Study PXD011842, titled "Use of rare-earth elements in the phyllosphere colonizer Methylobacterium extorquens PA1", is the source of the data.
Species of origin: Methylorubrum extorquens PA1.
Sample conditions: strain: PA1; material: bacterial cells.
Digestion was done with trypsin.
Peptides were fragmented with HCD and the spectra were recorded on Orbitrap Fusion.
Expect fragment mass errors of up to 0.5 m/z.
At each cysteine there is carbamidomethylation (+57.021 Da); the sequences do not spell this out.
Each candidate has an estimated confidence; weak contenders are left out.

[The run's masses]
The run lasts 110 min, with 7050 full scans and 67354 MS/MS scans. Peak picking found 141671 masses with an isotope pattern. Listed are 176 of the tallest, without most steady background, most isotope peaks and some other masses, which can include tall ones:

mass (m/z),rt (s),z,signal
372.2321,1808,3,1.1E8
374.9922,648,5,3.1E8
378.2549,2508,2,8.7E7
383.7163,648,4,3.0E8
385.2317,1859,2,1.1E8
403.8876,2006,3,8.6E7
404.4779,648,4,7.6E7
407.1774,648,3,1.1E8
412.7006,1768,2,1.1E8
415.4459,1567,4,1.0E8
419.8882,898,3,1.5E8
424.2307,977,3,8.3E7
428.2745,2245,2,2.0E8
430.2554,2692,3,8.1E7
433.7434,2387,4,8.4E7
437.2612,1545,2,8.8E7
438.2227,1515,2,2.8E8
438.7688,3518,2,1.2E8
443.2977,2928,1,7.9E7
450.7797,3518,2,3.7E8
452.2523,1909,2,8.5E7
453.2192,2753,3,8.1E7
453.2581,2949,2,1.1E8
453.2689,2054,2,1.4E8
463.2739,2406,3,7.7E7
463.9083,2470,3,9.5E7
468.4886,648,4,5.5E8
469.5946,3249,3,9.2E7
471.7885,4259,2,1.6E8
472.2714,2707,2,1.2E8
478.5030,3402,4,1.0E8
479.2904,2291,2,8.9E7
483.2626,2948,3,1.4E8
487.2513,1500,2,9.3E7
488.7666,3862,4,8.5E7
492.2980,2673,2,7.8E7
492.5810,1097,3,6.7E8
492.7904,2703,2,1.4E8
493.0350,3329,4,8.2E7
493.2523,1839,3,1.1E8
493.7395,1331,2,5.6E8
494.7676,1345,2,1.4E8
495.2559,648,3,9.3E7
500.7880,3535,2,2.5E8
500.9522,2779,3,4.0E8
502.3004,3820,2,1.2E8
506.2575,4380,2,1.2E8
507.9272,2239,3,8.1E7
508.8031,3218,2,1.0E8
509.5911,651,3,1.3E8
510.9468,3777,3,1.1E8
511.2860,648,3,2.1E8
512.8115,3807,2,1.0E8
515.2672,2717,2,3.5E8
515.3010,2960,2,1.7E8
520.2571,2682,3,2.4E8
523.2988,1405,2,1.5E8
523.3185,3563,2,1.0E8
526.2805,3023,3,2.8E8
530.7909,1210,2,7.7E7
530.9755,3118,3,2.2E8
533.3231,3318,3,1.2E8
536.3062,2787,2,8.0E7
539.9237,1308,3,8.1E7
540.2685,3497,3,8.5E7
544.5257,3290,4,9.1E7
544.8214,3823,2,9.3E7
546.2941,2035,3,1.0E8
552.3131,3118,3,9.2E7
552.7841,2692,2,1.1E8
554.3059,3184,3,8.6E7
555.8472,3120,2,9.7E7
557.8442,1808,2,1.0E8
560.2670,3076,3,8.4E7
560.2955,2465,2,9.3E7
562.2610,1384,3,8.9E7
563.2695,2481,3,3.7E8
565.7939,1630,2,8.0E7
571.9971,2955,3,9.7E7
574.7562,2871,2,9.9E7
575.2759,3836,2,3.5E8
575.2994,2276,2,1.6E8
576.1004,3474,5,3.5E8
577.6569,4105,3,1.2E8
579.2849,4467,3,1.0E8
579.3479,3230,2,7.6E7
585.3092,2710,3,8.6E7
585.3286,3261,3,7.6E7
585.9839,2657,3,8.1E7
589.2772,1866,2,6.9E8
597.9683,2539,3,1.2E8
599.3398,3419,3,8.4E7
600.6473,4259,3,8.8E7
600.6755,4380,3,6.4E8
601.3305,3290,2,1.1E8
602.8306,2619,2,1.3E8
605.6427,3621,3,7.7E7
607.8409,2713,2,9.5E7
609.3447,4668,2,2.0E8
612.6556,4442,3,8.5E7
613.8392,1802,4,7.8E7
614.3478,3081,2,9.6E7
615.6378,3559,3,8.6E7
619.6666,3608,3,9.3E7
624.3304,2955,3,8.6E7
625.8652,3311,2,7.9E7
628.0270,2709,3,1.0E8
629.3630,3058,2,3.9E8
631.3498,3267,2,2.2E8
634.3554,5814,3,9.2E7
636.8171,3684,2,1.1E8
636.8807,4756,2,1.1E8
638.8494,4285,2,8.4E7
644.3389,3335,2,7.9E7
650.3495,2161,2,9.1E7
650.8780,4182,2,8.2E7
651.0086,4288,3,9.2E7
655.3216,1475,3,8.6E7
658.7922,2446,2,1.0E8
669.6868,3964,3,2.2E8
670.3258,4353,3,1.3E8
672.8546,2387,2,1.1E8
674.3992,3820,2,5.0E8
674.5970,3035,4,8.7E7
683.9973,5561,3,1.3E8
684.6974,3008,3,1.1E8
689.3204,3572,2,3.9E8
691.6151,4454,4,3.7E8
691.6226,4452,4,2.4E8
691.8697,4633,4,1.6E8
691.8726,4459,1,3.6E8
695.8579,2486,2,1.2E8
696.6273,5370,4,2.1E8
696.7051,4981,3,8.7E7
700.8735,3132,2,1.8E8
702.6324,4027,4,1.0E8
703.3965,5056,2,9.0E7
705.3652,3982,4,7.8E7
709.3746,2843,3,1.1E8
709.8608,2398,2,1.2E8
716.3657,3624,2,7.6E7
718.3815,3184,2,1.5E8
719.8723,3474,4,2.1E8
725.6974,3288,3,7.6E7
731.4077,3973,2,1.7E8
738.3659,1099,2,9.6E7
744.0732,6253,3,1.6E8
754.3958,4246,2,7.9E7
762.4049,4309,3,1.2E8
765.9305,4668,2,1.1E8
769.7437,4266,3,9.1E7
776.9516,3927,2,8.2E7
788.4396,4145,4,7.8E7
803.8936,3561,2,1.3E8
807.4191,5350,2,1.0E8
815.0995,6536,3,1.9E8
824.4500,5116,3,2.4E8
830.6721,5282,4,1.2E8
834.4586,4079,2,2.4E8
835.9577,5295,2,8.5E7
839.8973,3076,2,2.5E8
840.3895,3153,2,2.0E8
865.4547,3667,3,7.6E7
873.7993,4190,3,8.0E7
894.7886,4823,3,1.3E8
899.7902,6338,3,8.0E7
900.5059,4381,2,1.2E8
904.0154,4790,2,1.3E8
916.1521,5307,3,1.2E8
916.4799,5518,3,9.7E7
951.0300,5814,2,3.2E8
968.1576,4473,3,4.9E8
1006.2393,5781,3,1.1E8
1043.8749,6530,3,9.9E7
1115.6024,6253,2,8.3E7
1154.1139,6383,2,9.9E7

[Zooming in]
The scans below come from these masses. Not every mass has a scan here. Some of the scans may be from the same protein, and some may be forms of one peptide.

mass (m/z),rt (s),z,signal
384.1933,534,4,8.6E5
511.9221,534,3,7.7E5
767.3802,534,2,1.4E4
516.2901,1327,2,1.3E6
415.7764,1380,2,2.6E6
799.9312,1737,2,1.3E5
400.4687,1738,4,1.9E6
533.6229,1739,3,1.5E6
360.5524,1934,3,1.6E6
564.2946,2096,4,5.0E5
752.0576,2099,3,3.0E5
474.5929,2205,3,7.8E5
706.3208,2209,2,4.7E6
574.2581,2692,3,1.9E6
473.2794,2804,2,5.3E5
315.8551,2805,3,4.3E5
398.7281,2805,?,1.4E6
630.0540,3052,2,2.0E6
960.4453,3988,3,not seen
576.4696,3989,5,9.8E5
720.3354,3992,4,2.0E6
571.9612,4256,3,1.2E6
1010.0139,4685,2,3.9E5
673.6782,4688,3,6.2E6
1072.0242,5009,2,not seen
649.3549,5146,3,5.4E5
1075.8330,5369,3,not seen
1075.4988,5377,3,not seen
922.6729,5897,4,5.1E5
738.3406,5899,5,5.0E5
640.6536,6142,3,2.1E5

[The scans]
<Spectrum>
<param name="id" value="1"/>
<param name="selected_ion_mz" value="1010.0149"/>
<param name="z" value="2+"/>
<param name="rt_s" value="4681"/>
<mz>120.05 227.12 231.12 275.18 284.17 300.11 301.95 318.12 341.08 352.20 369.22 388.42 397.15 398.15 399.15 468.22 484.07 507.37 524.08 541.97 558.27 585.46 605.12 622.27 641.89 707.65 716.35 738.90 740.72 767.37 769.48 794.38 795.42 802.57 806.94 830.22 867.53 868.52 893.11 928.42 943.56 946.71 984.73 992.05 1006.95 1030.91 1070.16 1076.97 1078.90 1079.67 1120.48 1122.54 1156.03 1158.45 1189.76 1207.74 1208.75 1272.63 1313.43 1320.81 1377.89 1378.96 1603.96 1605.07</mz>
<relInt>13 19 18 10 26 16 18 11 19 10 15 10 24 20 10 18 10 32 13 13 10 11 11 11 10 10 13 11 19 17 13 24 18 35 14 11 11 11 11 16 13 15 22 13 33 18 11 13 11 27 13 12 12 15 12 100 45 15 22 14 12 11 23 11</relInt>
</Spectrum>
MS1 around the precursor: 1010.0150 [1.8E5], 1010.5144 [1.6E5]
Fragment ions: 507.37 (y4+), 622.27 (y5+), 769.48 (y6+), 868.52 (y7+), 1207.74 (y10+), 1320.81 (y11+), 1377.89 (y12+), 1603.96 (y14+), 802.57 (y14++), 231.12 (b2+), 284.17 (b3-H2O+), 794.38 (b8-H2O+), 120.05 (Imm-F), 1208.75 (y10+ 13C), 1378.96 (y12+ 13C), 1605.07 (y14+ 13C)
Call: TEANPEGLPIEVFDGFRK, probability 0.99

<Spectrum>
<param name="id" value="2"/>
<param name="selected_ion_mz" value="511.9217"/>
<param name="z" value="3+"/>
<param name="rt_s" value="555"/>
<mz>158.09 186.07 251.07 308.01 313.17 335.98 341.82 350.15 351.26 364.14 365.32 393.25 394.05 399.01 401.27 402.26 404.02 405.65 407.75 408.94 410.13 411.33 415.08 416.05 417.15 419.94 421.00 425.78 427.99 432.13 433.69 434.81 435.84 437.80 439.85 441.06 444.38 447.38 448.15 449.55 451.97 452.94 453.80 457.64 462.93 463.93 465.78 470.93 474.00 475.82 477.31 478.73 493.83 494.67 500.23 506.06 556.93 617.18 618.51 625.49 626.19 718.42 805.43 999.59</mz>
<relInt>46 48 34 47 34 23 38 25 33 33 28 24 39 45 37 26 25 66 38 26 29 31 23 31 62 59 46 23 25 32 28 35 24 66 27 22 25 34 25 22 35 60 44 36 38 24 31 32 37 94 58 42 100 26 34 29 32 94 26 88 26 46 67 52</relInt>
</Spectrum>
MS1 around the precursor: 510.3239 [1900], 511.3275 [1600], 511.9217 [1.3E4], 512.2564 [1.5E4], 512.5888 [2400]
Fragment ions: 617.18 (y7+), 718.42 (y8+), 805.43 (y9+), 999.59 (y11+), 500.23 (y11++), 556.93 (y12++), 625.49 (y13++), 186.07 (b2+), 158.09 (a2+), 506.06 (prec-H2O+++)
Call: NAVHIGHSTGGGEAAR, probability 0.90

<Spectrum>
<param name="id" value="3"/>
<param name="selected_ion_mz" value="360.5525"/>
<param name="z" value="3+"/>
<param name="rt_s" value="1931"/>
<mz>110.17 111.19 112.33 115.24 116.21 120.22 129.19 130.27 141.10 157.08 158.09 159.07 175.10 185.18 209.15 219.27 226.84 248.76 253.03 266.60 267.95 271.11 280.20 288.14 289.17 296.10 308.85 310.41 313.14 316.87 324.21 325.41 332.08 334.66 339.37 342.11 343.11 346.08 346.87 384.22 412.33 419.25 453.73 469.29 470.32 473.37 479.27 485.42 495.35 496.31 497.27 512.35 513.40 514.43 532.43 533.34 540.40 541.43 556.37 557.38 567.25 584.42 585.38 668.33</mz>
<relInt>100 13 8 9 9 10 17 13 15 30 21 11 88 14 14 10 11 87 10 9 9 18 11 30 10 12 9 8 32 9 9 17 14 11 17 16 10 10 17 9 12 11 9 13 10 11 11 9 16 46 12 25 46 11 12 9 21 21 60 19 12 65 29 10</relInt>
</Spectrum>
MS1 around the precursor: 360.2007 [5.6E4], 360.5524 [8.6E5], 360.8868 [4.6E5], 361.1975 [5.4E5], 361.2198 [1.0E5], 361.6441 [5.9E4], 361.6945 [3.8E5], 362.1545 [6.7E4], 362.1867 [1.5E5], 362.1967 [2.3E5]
Fragment ions: 175.10 (y1+), 496.31 (y4+), 567.25 (y5+), 513.40 (b5+), 584.42 (b6+), 129.19 (a1+), 157.08 (y1-H2O+ or y2++), 110.17 (Imm-H), 497.27 (y4+ 13C), 514.43 (b5+ 13C), 585.38 (b6+ 13C)
Call: RTAAIALAHR, probability 0.80

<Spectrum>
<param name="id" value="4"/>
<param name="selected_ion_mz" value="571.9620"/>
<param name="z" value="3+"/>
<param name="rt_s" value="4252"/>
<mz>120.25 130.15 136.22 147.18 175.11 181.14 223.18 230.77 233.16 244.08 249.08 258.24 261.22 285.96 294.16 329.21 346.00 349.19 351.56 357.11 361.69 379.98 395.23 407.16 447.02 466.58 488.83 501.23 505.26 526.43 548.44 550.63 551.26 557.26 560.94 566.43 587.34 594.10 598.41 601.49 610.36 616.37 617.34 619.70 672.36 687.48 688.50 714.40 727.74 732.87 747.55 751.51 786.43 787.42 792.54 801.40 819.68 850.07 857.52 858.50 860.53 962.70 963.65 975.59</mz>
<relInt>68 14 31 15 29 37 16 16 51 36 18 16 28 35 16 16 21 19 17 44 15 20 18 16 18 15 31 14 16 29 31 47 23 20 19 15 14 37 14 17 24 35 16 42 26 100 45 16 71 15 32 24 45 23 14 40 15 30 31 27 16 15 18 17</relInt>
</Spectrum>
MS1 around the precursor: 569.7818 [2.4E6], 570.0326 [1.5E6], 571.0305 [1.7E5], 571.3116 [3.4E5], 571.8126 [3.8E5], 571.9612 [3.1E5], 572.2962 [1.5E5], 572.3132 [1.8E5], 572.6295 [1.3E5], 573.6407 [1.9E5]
Fragment ions: nothing assigned
Call: no reliable match

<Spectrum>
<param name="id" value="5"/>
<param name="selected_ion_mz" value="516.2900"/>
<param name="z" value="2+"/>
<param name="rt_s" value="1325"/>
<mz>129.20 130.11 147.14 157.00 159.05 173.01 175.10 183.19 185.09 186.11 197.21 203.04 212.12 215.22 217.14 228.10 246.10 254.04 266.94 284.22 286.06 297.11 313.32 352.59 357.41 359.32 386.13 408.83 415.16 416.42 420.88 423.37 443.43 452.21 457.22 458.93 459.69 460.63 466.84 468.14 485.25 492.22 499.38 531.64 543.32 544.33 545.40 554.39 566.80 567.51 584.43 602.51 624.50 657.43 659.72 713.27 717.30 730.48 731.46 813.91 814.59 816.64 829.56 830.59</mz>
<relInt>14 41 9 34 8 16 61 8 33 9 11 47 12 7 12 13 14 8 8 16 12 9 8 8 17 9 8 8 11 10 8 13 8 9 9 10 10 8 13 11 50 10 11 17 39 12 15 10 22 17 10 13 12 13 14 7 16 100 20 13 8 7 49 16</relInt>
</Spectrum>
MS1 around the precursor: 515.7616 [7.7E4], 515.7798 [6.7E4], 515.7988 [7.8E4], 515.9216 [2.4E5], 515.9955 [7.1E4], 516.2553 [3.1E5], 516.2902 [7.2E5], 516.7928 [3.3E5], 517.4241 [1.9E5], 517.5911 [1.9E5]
Fragment ions: 147.14 (y1+), 246.10 (y2+), 416.42 (y4+), 545.40 (y5+), 730.48 (y7+), 829.56 (y8+), 203.04 (b2+), 359.32 (b4+), 129.20 (y1-H2O+), 130.11 (y1-NH3+), 185.09 (b2-H2O+), 284.22 (b3-H2O+), 175.10 (a2+), 731.46 (y7+ 13C), 830.59 (y8+ 13C)
Call: TTVGQEAVVK, probability 0.99

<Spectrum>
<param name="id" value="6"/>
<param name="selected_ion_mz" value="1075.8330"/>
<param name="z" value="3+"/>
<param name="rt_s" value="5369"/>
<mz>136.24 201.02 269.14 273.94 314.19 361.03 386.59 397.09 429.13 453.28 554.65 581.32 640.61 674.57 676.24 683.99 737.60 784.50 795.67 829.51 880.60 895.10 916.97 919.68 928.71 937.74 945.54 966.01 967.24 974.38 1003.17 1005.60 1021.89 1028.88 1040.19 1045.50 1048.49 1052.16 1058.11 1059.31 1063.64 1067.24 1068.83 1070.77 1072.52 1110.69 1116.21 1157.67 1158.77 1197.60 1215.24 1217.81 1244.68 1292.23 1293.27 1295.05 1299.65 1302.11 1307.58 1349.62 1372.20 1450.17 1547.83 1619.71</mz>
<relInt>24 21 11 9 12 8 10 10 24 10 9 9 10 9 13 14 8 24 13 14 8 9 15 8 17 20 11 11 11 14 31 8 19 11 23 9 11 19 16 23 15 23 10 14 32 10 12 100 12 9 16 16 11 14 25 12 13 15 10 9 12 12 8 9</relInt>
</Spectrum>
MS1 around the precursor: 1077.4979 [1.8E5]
Fragment ions: nothing assigned
Call: no confident match

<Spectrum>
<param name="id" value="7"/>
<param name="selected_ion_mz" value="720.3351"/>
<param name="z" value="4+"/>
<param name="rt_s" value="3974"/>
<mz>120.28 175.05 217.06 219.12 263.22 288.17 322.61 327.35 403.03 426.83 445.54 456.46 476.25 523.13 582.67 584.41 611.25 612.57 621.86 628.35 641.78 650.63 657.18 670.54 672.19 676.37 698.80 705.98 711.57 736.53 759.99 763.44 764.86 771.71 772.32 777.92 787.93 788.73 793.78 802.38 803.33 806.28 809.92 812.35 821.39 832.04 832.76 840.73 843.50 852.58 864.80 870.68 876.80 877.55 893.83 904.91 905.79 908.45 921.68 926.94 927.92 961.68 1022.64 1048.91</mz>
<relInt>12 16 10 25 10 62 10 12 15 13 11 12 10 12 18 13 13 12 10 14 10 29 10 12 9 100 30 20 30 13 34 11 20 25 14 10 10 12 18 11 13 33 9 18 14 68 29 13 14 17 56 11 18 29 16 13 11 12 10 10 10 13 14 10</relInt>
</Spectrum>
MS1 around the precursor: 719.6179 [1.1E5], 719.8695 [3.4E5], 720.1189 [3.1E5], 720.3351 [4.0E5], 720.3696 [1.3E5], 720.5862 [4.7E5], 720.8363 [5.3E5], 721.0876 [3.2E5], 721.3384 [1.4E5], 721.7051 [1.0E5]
Fragment ions: 175.05 (y1+), 288.17 (y2+), 403.03 (y3+), 327.35 (y5++), 426.83 (y7++), 476.25 (y8++), 1022.64 (y9+), 711.57 (y14++), 759.99 (y21+++), 832.04 (y23+++), 456.46 (b9++), 764.86 (b14++), 763.44 (y6-H2O+), 852.58 (y7+ or y16-H2O++), 864.80 (y24+++ or b25+++)
Call: SAQVSEGHDMDHYAADAAAVAQHLDLR, probability 0.99

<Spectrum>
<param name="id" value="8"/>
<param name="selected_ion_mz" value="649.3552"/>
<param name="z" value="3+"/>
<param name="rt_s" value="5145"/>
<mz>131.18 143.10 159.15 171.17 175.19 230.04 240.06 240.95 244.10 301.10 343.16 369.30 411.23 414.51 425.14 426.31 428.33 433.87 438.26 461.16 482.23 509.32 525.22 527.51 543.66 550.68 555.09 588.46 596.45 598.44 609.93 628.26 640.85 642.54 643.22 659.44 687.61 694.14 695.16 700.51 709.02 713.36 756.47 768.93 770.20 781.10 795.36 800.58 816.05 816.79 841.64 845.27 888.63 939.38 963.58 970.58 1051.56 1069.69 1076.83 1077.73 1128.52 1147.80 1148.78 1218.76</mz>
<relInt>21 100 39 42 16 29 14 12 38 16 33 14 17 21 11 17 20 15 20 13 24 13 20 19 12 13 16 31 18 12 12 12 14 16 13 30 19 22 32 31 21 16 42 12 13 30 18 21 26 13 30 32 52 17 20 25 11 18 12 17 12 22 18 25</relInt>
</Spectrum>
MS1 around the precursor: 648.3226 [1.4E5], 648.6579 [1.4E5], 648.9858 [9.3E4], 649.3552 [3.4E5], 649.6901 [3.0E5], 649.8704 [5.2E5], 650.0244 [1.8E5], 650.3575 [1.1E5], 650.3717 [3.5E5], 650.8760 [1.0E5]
Fragment ions: 175.19 (y1+), 588.46 (y4+), 687.61 (y5+), 800.58 (y6+), 963.58 (y7+), 1076.83 (y8+), 1147.80 (y9+), 1218.76 (y10+), 609.93 (y10++), 659.44 (y11++), 695.16 (y12++), 781.10 (y14++), 816.79 (y15++), 845.27 (y16++), 888.63 (y17++), 171.17 (b2+), 143.10 (a2+), 1148.78 (y9+ 13C)
Call: AVSGAGDAVAALYLVHYLR, probability 0.99

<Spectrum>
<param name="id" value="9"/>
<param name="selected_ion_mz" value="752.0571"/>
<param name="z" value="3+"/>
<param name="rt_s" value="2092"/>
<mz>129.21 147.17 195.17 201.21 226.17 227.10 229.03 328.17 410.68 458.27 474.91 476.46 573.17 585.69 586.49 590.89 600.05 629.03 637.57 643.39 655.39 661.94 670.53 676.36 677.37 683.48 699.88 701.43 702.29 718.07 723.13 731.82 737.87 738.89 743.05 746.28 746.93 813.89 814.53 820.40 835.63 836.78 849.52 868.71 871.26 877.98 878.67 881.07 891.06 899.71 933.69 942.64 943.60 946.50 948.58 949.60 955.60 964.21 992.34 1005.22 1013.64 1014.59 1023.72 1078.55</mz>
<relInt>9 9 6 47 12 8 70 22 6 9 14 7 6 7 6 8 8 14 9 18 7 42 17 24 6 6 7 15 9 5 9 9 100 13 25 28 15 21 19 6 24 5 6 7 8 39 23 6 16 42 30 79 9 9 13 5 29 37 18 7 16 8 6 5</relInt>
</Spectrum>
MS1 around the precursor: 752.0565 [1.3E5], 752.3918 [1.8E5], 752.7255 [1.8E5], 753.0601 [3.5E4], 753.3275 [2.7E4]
Fragment ions: 1013.64 (y9+), 814.53 (y14++), 899.71 (y16++), 964.21 (y17++), 643.39 (y17+++), 992.34 (y18++), 661.94 (y18+++), 328.17 (b4+), 229.03 (b5++), 871.26 (b9+), 813.89 (b15++), 683.48 (y12-H2O++), 746.28 (prec-H2O+++), 1014.59 (y9+ 13C)
Call: AAKGEVAEDWSPEVRIGLNGR, probability 0.90

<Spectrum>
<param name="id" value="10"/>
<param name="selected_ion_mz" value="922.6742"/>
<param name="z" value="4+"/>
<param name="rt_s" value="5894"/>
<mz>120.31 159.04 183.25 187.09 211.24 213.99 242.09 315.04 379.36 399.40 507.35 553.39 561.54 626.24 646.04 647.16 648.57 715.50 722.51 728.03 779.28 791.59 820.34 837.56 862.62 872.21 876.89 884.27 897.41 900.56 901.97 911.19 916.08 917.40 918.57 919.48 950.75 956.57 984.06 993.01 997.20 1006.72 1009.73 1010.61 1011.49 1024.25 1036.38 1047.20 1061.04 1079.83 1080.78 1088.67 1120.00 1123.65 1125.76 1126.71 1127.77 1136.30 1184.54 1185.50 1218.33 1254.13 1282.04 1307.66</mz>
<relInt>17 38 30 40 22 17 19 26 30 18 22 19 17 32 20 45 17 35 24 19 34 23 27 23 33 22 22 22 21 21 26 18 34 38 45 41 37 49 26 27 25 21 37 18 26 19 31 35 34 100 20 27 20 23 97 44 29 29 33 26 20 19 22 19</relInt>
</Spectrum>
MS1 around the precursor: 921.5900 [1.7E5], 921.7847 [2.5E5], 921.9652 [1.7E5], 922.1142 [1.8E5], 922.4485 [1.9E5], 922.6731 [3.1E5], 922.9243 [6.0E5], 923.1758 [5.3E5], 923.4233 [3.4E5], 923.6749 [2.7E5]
Fragment ions: 379.36 (y3+), 507.35 (y4+), 715.50 (y6+), 862.62 (y7+), 1009.73 (y8+), 1036.38 (y17++), 1079.83 (y18++), 1136.30 (y19++), 1184.54 (y20++), 187.09 (b2+), 646.04 (b17+++), 1061.04 (b18++), 1218.33 (b21++), 918.57 (prec-H2O++++), 120.31 (Imm-F), 159.04 (Imm-W), 1010.61 (y8+ 13C)
Call: DAQPIMFHHGWPLSSDDWDAQMLFFAHQGFR, probability 0.99

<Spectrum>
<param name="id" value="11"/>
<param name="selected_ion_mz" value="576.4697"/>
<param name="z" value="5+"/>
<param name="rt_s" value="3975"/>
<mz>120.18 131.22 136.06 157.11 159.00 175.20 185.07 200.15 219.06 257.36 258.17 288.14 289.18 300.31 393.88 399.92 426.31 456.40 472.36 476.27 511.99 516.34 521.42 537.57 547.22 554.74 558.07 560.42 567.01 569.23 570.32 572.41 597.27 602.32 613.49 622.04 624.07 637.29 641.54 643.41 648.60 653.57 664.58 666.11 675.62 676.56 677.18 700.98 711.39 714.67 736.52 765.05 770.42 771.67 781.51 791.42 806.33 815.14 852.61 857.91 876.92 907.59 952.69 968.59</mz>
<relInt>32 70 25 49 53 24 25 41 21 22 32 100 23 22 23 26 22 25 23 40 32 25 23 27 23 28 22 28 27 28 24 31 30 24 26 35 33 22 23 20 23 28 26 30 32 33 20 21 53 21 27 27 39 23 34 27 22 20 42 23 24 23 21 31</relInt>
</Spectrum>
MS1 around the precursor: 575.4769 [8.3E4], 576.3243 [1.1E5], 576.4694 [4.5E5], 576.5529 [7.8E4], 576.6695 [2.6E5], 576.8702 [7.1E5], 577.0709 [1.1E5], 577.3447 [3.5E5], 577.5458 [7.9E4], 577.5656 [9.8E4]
The same neutral mass as scan 7, at another charge and at about the same time. Shared peaks include that scan's b14++, y1+, y2+ and y14++.
Fragment ions: 175.20 (y1+), 288.14 (y2+), 516.34 (y4+), 653.57 (y5+), 781.51 (y6+), 852.61 (y7+), 511.99 (y9++), 711.39 (y14++), 159.00 (b2+), 602.32 (b6+), 765.05 (b14++), 857.91 (b16++), 572.41 (b16+++), 157.11 (y1-H2O+), 791.42 (b15-H2O++), 131.22 (a2+), 456.40 (b9++ or b5-NH3+), 136.06 (Imm-Y)
Call: SAQVSEGHDMDHYAADAAAVAQHLDLR, probability 0.98

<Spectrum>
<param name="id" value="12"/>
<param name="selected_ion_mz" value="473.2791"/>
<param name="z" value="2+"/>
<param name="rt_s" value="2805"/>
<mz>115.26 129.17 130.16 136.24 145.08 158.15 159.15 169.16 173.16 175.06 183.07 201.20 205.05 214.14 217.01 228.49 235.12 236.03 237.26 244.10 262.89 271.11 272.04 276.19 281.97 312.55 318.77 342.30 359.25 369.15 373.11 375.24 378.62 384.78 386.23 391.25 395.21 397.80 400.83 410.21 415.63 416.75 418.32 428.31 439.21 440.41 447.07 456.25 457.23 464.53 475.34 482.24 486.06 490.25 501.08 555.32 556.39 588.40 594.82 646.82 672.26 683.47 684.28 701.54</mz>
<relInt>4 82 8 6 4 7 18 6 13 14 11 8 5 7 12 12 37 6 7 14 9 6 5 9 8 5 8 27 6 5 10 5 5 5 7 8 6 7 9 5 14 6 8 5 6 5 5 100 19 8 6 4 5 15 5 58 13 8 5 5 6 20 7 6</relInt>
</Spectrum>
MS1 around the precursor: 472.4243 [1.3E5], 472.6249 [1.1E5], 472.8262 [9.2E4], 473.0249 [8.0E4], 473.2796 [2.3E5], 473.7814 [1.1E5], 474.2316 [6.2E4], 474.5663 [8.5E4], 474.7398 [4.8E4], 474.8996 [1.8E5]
Fragment ions: 175.06 (y1+), 359.25 (y3+), 456.25 (y4+), 555.32 (y5+), 683.47 (y6+), 342.30 (y6++), 415.63 (y7++), 391.25 (b3+), 490.25 (b4+), 158.15 (y1-NH3+), 271.11 (y2-NH3+), 439.21 (y4-NH3+), 373.11 (b3-H2O+), 235.12 (a2+), 457.23 (y4+ 13C), 556.39 (y5+ 13C), 684.28 (y6+ 13C)
Call: DFKVPAIR, probability 0.99

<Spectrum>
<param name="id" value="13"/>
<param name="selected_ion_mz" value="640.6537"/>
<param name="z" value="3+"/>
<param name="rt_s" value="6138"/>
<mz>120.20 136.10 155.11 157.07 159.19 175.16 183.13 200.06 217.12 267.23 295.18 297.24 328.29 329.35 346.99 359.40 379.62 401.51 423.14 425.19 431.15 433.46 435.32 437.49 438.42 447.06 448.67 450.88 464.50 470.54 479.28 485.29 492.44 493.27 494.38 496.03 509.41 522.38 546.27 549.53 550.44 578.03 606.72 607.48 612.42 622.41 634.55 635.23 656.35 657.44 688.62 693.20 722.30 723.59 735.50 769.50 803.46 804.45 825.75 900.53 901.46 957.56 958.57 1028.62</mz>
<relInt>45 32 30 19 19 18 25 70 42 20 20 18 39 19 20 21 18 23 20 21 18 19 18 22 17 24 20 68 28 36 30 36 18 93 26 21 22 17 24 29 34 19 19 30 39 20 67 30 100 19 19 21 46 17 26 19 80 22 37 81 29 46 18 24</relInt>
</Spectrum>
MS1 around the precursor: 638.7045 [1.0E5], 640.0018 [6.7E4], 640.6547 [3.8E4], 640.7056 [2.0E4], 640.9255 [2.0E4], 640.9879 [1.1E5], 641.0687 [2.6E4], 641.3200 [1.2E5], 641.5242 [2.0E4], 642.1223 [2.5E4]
Fragment ions: 175.16 (y1+), 493.27 (y4+), 656.35 (y5+), 803.46 (y6+), 900.53 (y7+), 450.88 (y7++), 957.56 (y8+), 479.28 (y8++), 1028.62 (y9+), 550.44 (y10++), 200.06 (b2+), 607.48 (b5+), 722.30 (b6+), 447.06 (b8++), 183.13 (b2-NH3+), 120.20 (Imm-F), 136.10 (Imm-Y), 901.46 (y7+ 13C), 958.57 (y8+ 13C)
Call: AQFFLDVAAGPFYGFNR, probability 0.99

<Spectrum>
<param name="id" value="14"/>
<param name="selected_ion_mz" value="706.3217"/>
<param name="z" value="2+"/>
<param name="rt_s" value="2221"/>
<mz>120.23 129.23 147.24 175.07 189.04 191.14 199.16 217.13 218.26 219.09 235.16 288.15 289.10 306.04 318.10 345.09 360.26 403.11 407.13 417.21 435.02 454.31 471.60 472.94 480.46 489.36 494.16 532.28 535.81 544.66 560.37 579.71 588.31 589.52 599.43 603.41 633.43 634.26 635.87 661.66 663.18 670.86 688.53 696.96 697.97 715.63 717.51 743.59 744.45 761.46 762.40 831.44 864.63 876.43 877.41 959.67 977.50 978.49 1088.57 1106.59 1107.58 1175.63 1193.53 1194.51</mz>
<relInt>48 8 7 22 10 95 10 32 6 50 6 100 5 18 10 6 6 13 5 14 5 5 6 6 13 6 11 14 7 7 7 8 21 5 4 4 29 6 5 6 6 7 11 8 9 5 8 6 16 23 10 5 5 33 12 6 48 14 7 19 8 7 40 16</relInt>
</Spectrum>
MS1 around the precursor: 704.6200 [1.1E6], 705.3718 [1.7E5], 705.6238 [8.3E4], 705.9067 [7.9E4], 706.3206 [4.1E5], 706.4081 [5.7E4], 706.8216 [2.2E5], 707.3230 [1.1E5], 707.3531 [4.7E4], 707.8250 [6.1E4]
Fragment ions: 175.07 (y1+), 288.15 (y2+), 403.11 (y3+), 532.28 (y4+), 633.43 (y5+), 761.46 (y6+), 876.43 (y7+), 977.50 (y8+), 489.36 (y8++), 1106.59 (y9+), 1193.53 (y10+), 670.86 (y11++), 219.09 (b2+), 306.04 (b3+), 435.02 (b4+), 744.45 (y6-NH3+), 480.46 (y8-H2O++), 1088.57 (y9-H2O+), 1175.63 (y10-H2O+), 588.31 (y10-H2O++), 417.21 (b4-H2O+), 191.14 (a2+), 407.13 (a4+), 120.23 (Imm-F), 634.26 (y5+ 13C), 762.40 (y6+ 13C), 877.41 (y7+ 13C), 978.49 (y8+ 13C), 1107.58 (y9+ 13C), 1194.51 (y10+ 13C)
Call: AFSETDQTEDLR, probability 0.99

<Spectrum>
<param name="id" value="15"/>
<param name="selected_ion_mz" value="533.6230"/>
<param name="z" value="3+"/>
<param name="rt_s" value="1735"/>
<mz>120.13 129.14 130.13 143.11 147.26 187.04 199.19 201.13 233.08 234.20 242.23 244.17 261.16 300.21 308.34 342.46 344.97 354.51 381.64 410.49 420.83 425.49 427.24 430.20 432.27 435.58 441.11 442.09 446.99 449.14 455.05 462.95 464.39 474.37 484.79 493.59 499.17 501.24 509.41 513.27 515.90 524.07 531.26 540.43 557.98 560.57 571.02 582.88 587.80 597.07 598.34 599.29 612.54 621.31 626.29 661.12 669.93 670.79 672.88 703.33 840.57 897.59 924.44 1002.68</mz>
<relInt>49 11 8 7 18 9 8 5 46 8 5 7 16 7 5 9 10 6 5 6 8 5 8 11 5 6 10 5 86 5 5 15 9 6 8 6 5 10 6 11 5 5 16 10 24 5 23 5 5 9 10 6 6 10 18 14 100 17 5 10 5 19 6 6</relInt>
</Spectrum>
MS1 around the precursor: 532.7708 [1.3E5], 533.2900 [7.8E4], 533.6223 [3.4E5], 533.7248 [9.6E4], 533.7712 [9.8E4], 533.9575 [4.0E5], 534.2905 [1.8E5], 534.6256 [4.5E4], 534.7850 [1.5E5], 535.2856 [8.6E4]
Fragment ions: 147.26 (y1+), 703.33 (y6+), 840.57 (y7+), 420.83 (y7++), 897.59 (y8+), 513.27 (y9++), 571.02 (y10++), 621.31 (y11++), 669.93 (y12++), 446.99 (y12+++), 261.16 (b2+), 129.14 (y1-H2O+), 242.23 (y2-H2O+), 233.08 (a2+), 120.13 (Imm-F)
Call: FLPTDKGHNVETIK, probability 0.99

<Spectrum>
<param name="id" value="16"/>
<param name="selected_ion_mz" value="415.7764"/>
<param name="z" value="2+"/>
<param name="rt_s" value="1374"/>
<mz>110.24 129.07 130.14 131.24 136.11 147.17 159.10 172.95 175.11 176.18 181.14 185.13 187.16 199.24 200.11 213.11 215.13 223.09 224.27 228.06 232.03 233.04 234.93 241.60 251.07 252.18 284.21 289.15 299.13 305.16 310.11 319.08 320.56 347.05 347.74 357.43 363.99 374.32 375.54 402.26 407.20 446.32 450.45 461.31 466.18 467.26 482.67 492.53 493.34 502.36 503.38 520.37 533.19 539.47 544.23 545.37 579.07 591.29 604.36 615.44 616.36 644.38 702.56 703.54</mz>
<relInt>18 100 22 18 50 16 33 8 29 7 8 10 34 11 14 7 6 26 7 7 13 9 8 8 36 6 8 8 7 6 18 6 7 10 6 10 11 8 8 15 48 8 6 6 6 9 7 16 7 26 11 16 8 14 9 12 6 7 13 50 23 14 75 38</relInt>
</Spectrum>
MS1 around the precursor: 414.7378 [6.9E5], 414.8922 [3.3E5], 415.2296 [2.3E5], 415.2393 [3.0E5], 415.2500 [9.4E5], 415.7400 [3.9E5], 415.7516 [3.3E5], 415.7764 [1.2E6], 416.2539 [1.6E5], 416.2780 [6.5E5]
Fragment ions: 175.11 (y1+), 502.36 (y4+), 615.44 (y5+), 702.56 (y6+), 199.24 (b2-NH3+), 407.20 (prec-H2O++), 503.38 (y4+ 13C), 616.36 (y5+ 13C), 703.54 (y6+ 13C)
Call: KSITLLR, probability 0.95

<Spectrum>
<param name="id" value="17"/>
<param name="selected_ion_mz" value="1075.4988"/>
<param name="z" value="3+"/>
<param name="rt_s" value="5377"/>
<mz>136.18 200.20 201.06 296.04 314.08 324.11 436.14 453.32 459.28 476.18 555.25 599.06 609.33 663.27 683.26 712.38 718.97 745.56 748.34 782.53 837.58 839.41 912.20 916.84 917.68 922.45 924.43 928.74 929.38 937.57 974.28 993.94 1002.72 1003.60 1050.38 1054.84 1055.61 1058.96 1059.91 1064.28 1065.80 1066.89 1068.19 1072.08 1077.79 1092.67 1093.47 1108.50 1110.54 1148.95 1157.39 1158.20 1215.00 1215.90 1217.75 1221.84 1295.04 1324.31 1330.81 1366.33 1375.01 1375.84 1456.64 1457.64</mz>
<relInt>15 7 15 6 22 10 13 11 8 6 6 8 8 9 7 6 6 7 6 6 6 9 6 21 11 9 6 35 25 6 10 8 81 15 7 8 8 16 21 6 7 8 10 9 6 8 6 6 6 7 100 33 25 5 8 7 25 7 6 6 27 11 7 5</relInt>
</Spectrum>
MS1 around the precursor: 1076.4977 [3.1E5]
Fragment ions: 453.32 (y3+), 712.38 (y12++), 974.28 (y17++), 1002.72 (y18++), 1058.96 (y19++), 1157.39 (y21++), 1215.00 (y22++), 1295.04 (y23++), 1375.01 (y24++), 201.06 (b2+), 314.08 (b3+), 912.20 (b7+), 436.14 (y3-NH3+), 296.04 (b3-H2O+), 459.28 (b4-H2O+), 609.33 (a5+), 916.84 (y16++ or y24+++), 136.18 (Imm-Y)
Call: EALYCCDPVIGDTYSGVYVRPGIADFMR, probability 0.90

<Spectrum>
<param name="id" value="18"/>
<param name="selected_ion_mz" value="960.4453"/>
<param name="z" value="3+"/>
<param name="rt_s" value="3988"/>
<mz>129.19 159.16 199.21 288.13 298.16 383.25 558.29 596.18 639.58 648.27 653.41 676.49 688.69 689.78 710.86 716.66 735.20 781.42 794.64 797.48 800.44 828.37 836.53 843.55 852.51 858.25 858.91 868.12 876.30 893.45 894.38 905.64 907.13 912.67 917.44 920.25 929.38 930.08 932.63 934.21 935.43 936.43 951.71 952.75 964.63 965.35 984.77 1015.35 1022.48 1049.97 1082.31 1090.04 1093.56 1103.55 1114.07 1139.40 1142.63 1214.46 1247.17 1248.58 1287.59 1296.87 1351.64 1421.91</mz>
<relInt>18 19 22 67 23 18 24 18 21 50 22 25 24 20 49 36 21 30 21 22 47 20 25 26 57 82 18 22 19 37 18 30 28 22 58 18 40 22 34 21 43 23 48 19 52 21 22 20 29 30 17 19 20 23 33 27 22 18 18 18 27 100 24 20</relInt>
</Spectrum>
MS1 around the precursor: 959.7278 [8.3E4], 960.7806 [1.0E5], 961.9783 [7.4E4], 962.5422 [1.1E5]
Fragment ions: 288.13 (y2+), 653.41 (y5+), 781.42 (y6+), 852.51 (y7+), 951.71 (y8+), 1022.48 (y9+), 1093.56 (y10+), 1421.91 (y14+), 984.77 (y18++), 1247.17 (y23++), 1296.87 (y24++), 159.16 (b2+), 800.44 (b15++), 858.25 (b16++), 893.45 (b17++), 596.18 (b17+++), 929.38 (b18++), 964.63 (b19++), 1351.64 (y25-H2O++), 1139.40 (b11-H2O+ or y21++), 952.75 (y8+ 13C)
Call: SAQVSEGHDMDHYAADAAAVAQHLDLR selected as M+1, probability 0.90

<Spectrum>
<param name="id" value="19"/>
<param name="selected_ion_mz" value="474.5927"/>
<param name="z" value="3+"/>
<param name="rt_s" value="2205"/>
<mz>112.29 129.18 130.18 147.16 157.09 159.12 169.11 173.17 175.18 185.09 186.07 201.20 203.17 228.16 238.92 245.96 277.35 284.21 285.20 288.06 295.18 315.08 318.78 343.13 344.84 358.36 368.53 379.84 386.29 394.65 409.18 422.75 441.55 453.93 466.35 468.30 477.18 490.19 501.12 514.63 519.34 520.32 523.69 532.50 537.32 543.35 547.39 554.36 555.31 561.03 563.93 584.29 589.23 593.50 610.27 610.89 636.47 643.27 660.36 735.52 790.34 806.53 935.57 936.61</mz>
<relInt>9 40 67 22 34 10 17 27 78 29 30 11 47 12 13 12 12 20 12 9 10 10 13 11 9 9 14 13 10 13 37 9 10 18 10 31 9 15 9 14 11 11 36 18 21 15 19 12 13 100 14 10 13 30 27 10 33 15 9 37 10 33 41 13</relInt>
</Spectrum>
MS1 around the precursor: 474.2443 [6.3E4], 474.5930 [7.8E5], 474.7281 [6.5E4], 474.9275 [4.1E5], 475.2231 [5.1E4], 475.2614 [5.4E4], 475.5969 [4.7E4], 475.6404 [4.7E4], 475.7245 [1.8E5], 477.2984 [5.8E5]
Compared with scan 5, this peptide measures about 390.19 Da heavier. Recurring here: that scan's b2+ and y1+. Moved by the same mass: that scan's y2+ to 636.47 (y5+ here), y4+ to 806.53 (y7+ here), y5+ to 935.57 (y8+ here).
Fragment ions: 147.16 (y1+), 409.18 (y3+), 537.32 (y4+), 636.47 (y5+), 318.78 (y5++), 735.52 (y6+), 806.53 (y7+), 935.57 (y8+), 468.30 (y8++), 532.50 (y9++), 561.03 (y10++), 203.17 (b2+), 129.18 (y1-H2O+), 519.34 (y4-H2O+), 520.32 (y4-NH3+), 185.09 (b2-H2O+), 284.21 (b3-H2O+), 175.18 (a2+), 936.61 (y8+ 13C)
Call: TTVGQEAVVKFDK, probability 0.99

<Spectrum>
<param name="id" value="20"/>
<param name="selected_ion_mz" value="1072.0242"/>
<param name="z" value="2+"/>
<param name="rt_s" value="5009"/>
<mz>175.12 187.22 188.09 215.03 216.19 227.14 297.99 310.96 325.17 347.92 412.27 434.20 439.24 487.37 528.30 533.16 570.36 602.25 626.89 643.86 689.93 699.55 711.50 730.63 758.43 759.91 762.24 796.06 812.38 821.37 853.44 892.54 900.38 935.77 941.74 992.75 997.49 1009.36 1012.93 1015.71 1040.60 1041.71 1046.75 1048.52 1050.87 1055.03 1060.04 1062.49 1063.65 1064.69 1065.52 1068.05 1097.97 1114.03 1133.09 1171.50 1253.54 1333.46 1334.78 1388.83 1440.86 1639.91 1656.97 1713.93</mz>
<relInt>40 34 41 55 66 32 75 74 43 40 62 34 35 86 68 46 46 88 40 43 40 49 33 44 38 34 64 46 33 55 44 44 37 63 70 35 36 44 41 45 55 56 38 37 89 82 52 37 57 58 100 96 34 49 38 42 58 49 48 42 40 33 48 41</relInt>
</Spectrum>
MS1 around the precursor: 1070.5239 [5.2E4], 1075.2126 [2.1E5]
Fragment ions: 487.37 (y4+), 602.25 (y5+), 730.63 (y6+), 1040.60 (y8+), 1440.86 (y12+), 1713.93 (y15+), 216.19 (b2+), 1656.97 (b15+), 412.27 (b4-H2O+), 570.36 (b6-H2O+), 188.09 (a2+)
Call: [Carbamyl]-ATITTGDGTEIFYKDWGPK, probability 0.35

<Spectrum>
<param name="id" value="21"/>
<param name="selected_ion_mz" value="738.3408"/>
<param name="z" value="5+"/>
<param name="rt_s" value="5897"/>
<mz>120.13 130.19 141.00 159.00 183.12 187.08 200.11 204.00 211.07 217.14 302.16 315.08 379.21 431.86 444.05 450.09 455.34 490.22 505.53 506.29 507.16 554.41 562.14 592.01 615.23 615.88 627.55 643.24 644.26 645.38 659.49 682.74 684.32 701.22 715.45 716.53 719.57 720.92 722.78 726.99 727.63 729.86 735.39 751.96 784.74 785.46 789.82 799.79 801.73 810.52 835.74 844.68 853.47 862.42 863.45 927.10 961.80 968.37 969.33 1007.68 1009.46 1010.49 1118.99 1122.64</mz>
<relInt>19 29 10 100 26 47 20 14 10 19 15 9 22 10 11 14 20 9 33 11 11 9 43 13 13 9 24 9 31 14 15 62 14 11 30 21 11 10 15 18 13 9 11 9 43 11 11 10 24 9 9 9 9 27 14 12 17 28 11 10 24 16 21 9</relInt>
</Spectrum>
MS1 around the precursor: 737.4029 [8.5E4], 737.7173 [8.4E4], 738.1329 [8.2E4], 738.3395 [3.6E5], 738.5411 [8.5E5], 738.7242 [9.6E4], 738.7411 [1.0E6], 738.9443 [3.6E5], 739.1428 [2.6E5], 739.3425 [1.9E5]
Same neutral mass as scan 10, in a different charge state and at about the same time. Recurring here: that scan's b2+, y3+, y6+, y7+ and y8+.
Fragment ions: 379.21 (y3+), 644.26 (y5+), 715.45 (y6+), 862.42 (y7+), 431.86 (y7++), 1009.46 (y8+), 505.53 (y8++), 1122.64 (y9+), 562.14 (y9++), 627.55 (y10++), 726.99 (y12++), 187.08 (b2+), 315.08 (b3+), 490.22 (y4-NH3+), 507.16 (y4+ or b5-H2O+), 120.13 (Imm-F), 159.00 (Imm-W), 645.38 (y5+ 13C), 863.45 (y7+ 13C), 1010.49 (y8+ 13C)
Call: DAQPIMFHHGWPLSSDDWDAQMLFFAHQGFR, probability 0.99

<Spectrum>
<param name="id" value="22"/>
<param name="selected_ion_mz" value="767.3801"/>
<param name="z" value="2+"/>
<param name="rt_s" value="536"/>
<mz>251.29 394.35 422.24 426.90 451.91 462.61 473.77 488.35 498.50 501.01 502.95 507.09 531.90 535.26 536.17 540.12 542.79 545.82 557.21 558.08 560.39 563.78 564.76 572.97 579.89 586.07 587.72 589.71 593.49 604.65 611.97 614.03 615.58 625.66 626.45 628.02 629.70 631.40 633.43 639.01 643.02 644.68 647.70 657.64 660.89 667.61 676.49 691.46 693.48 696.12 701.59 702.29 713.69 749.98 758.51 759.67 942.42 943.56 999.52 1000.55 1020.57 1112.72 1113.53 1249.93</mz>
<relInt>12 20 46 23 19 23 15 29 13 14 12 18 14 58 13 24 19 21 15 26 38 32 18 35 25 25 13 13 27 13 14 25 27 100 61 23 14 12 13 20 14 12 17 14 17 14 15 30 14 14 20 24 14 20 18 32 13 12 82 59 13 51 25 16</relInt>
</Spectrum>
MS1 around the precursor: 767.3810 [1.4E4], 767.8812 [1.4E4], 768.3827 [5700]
Fragment ions: 560.39 (y6+), 942.42 (y10+), 999.52 (y11+), 1112.72 (y12+), 625.66 (y13++), 422.24 (b4+), 535.26 (b5+), 394.35 (a4+ or y9-H2O++), 758.51 (prec-H2O++), 536.17 (b5+ 13C), 1000.55 (y11+ 13C), 1113.53 (y12+ 13C)
Call: NAVHIGHSTGGGEAAR, probability 0.90

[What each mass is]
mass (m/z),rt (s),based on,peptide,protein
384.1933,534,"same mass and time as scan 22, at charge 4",NAVHIGHSTGGGEAAR,Alpha/beta hydrolase (A0AAX3WBA5)
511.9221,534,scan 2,NAVHIGHSTGGGEAAR,Alpha/beta hydrolase (A0AAX3WBA5)
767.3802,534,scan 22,NAVHIGHSTGGGEAAR,Alpha/beta hydrolase (A0AAX3WBA5)
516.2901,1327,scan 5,TTVGQEAVVK,Pseudoazurin (A0AAX3WJW1)
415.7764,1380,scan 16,KSITLLR,Alpha/beta hydrolase (A0AAX3WBA5)
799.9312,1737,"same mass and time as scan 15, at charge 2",FLPTDKGHNVETIK,Pseudoazurin (A0AAX3WJW1)
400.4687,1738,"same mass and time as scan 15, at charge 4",FLPTDKGHNVETIK,Pseudoazurin (A0AAX3WJW1)
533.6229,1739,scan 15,FLPTDKGHNVETIK,Pseudoazurin (A0AAX3WJW1)
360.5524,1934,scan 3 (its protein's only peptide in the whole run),RTAAIALAHR (uncertain),"Integrase family protein (A0A2N9AR45), if the peptide is right (rests on one peptide)"
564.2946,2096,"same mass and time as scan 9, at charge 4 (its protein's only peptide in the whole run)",AAKGEVAEDWSPEVRIGLNGR,mfd (rests on one peptide)
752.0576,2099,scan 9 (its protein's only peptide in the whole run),AAKGEVAEDWSPEVRIGLNGR,mfd (rests on one peptide)
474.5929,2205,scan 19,TTVGQEAVVKFDK,Pseudoazurin (A0AAX3WJW1)
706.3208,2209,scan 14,AFSETDQTEDLR,Alpha/beta hydrolase (A0AAX3WBA5)
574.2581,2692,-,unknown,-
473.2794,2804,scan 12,DFKVPAIR,DUF177 domain-containing protein (A0AAX3WMM1)
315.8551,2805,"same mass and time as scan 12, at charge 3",DFKVPAIR,DUF177 domain-containing protein (A0AAX3WMM1)
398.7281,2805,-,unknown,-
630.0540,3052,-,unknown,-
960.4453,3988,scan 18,SAQVSEGHDMDHYAADAAAVAQHLDLR selected as M+1,a variant or close relative of Alpha/beta hydrolase (A0AAX3WBA5)
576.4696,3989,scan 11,SAQVSEGHDMDHYAADAAAVAQHLDLR,a variant or close relative of Alpha/beta hydrolase (A0AAX3WBA5)
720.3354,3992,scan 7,SAQVSEGHDMDHYAADAAAVAQHLDLR,a variant or close relative of Alpha/beta hydrolase (A0AAX3WBA5)
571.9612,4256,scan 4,unknown,-
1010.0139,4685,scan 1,TEANPEGLPIEVFDGFRK,Alpha/beta hydrolase (A0AAX3WBA5)
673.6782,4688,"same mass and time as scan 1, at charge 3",TEANPEGLPIEVFDGFRK,Alpha/beta hydrolase (A0AAX3WBA5)
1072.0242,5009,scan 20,[Carbamyl]-ATITTGDGTEIFYKDWGPK (only a guess),"Alpha/beta hydrolase (A0AAX3WBA5), if the peptide is right"
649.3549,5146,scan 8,AVSGAGDAVAALYLVHYLR,pdxY
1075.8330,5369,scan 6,unknown,-
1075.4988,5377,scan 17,EALYCCDPVIGDTYSGVYVRPGIADFMR,pdxY
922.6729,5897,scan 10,DAQPIMFHHGWPLSSDDWDAQMLFFAHQGFR,Alpha/beta hydrolase (A0AAX3WBA5)
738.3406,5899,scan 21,DAQPIMFHHGWPLSSDDWDAQMLFFAHQGFR,Alpha/beta hydrolase (A0AAX3WBA5)
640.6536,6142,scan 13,AQFFLDVAAGPFYGFNR,Alpha/beta hydrolase (A0AAX3WBA5)

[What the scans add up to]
- Scans 1, 2, 7, 10, 11, 13, 14, 16, 18, 21 and 22: 7 peptides of Alpha/beta hydrolase (KEC54_20455, A0AAX3WBA5, Methylorubrum extorquens) or of its close relatives. Scan 20 may belong here too.
- Scans 5, 15 and 19: 3 peptides of Pseudoazurin (KEC54_06190, A0AAX3WJW1, Methylorubrum extorquens). These scans cover residues 58-71 and 83-95 of its 148 residues.
- Scans 8 and 17: 2 peptides of pyridoxal kinase (pdxY, A0AAX3WA12, Methylorubrum extorquens). These scans cover residues 104-131 and 214-232 of its 283 residues.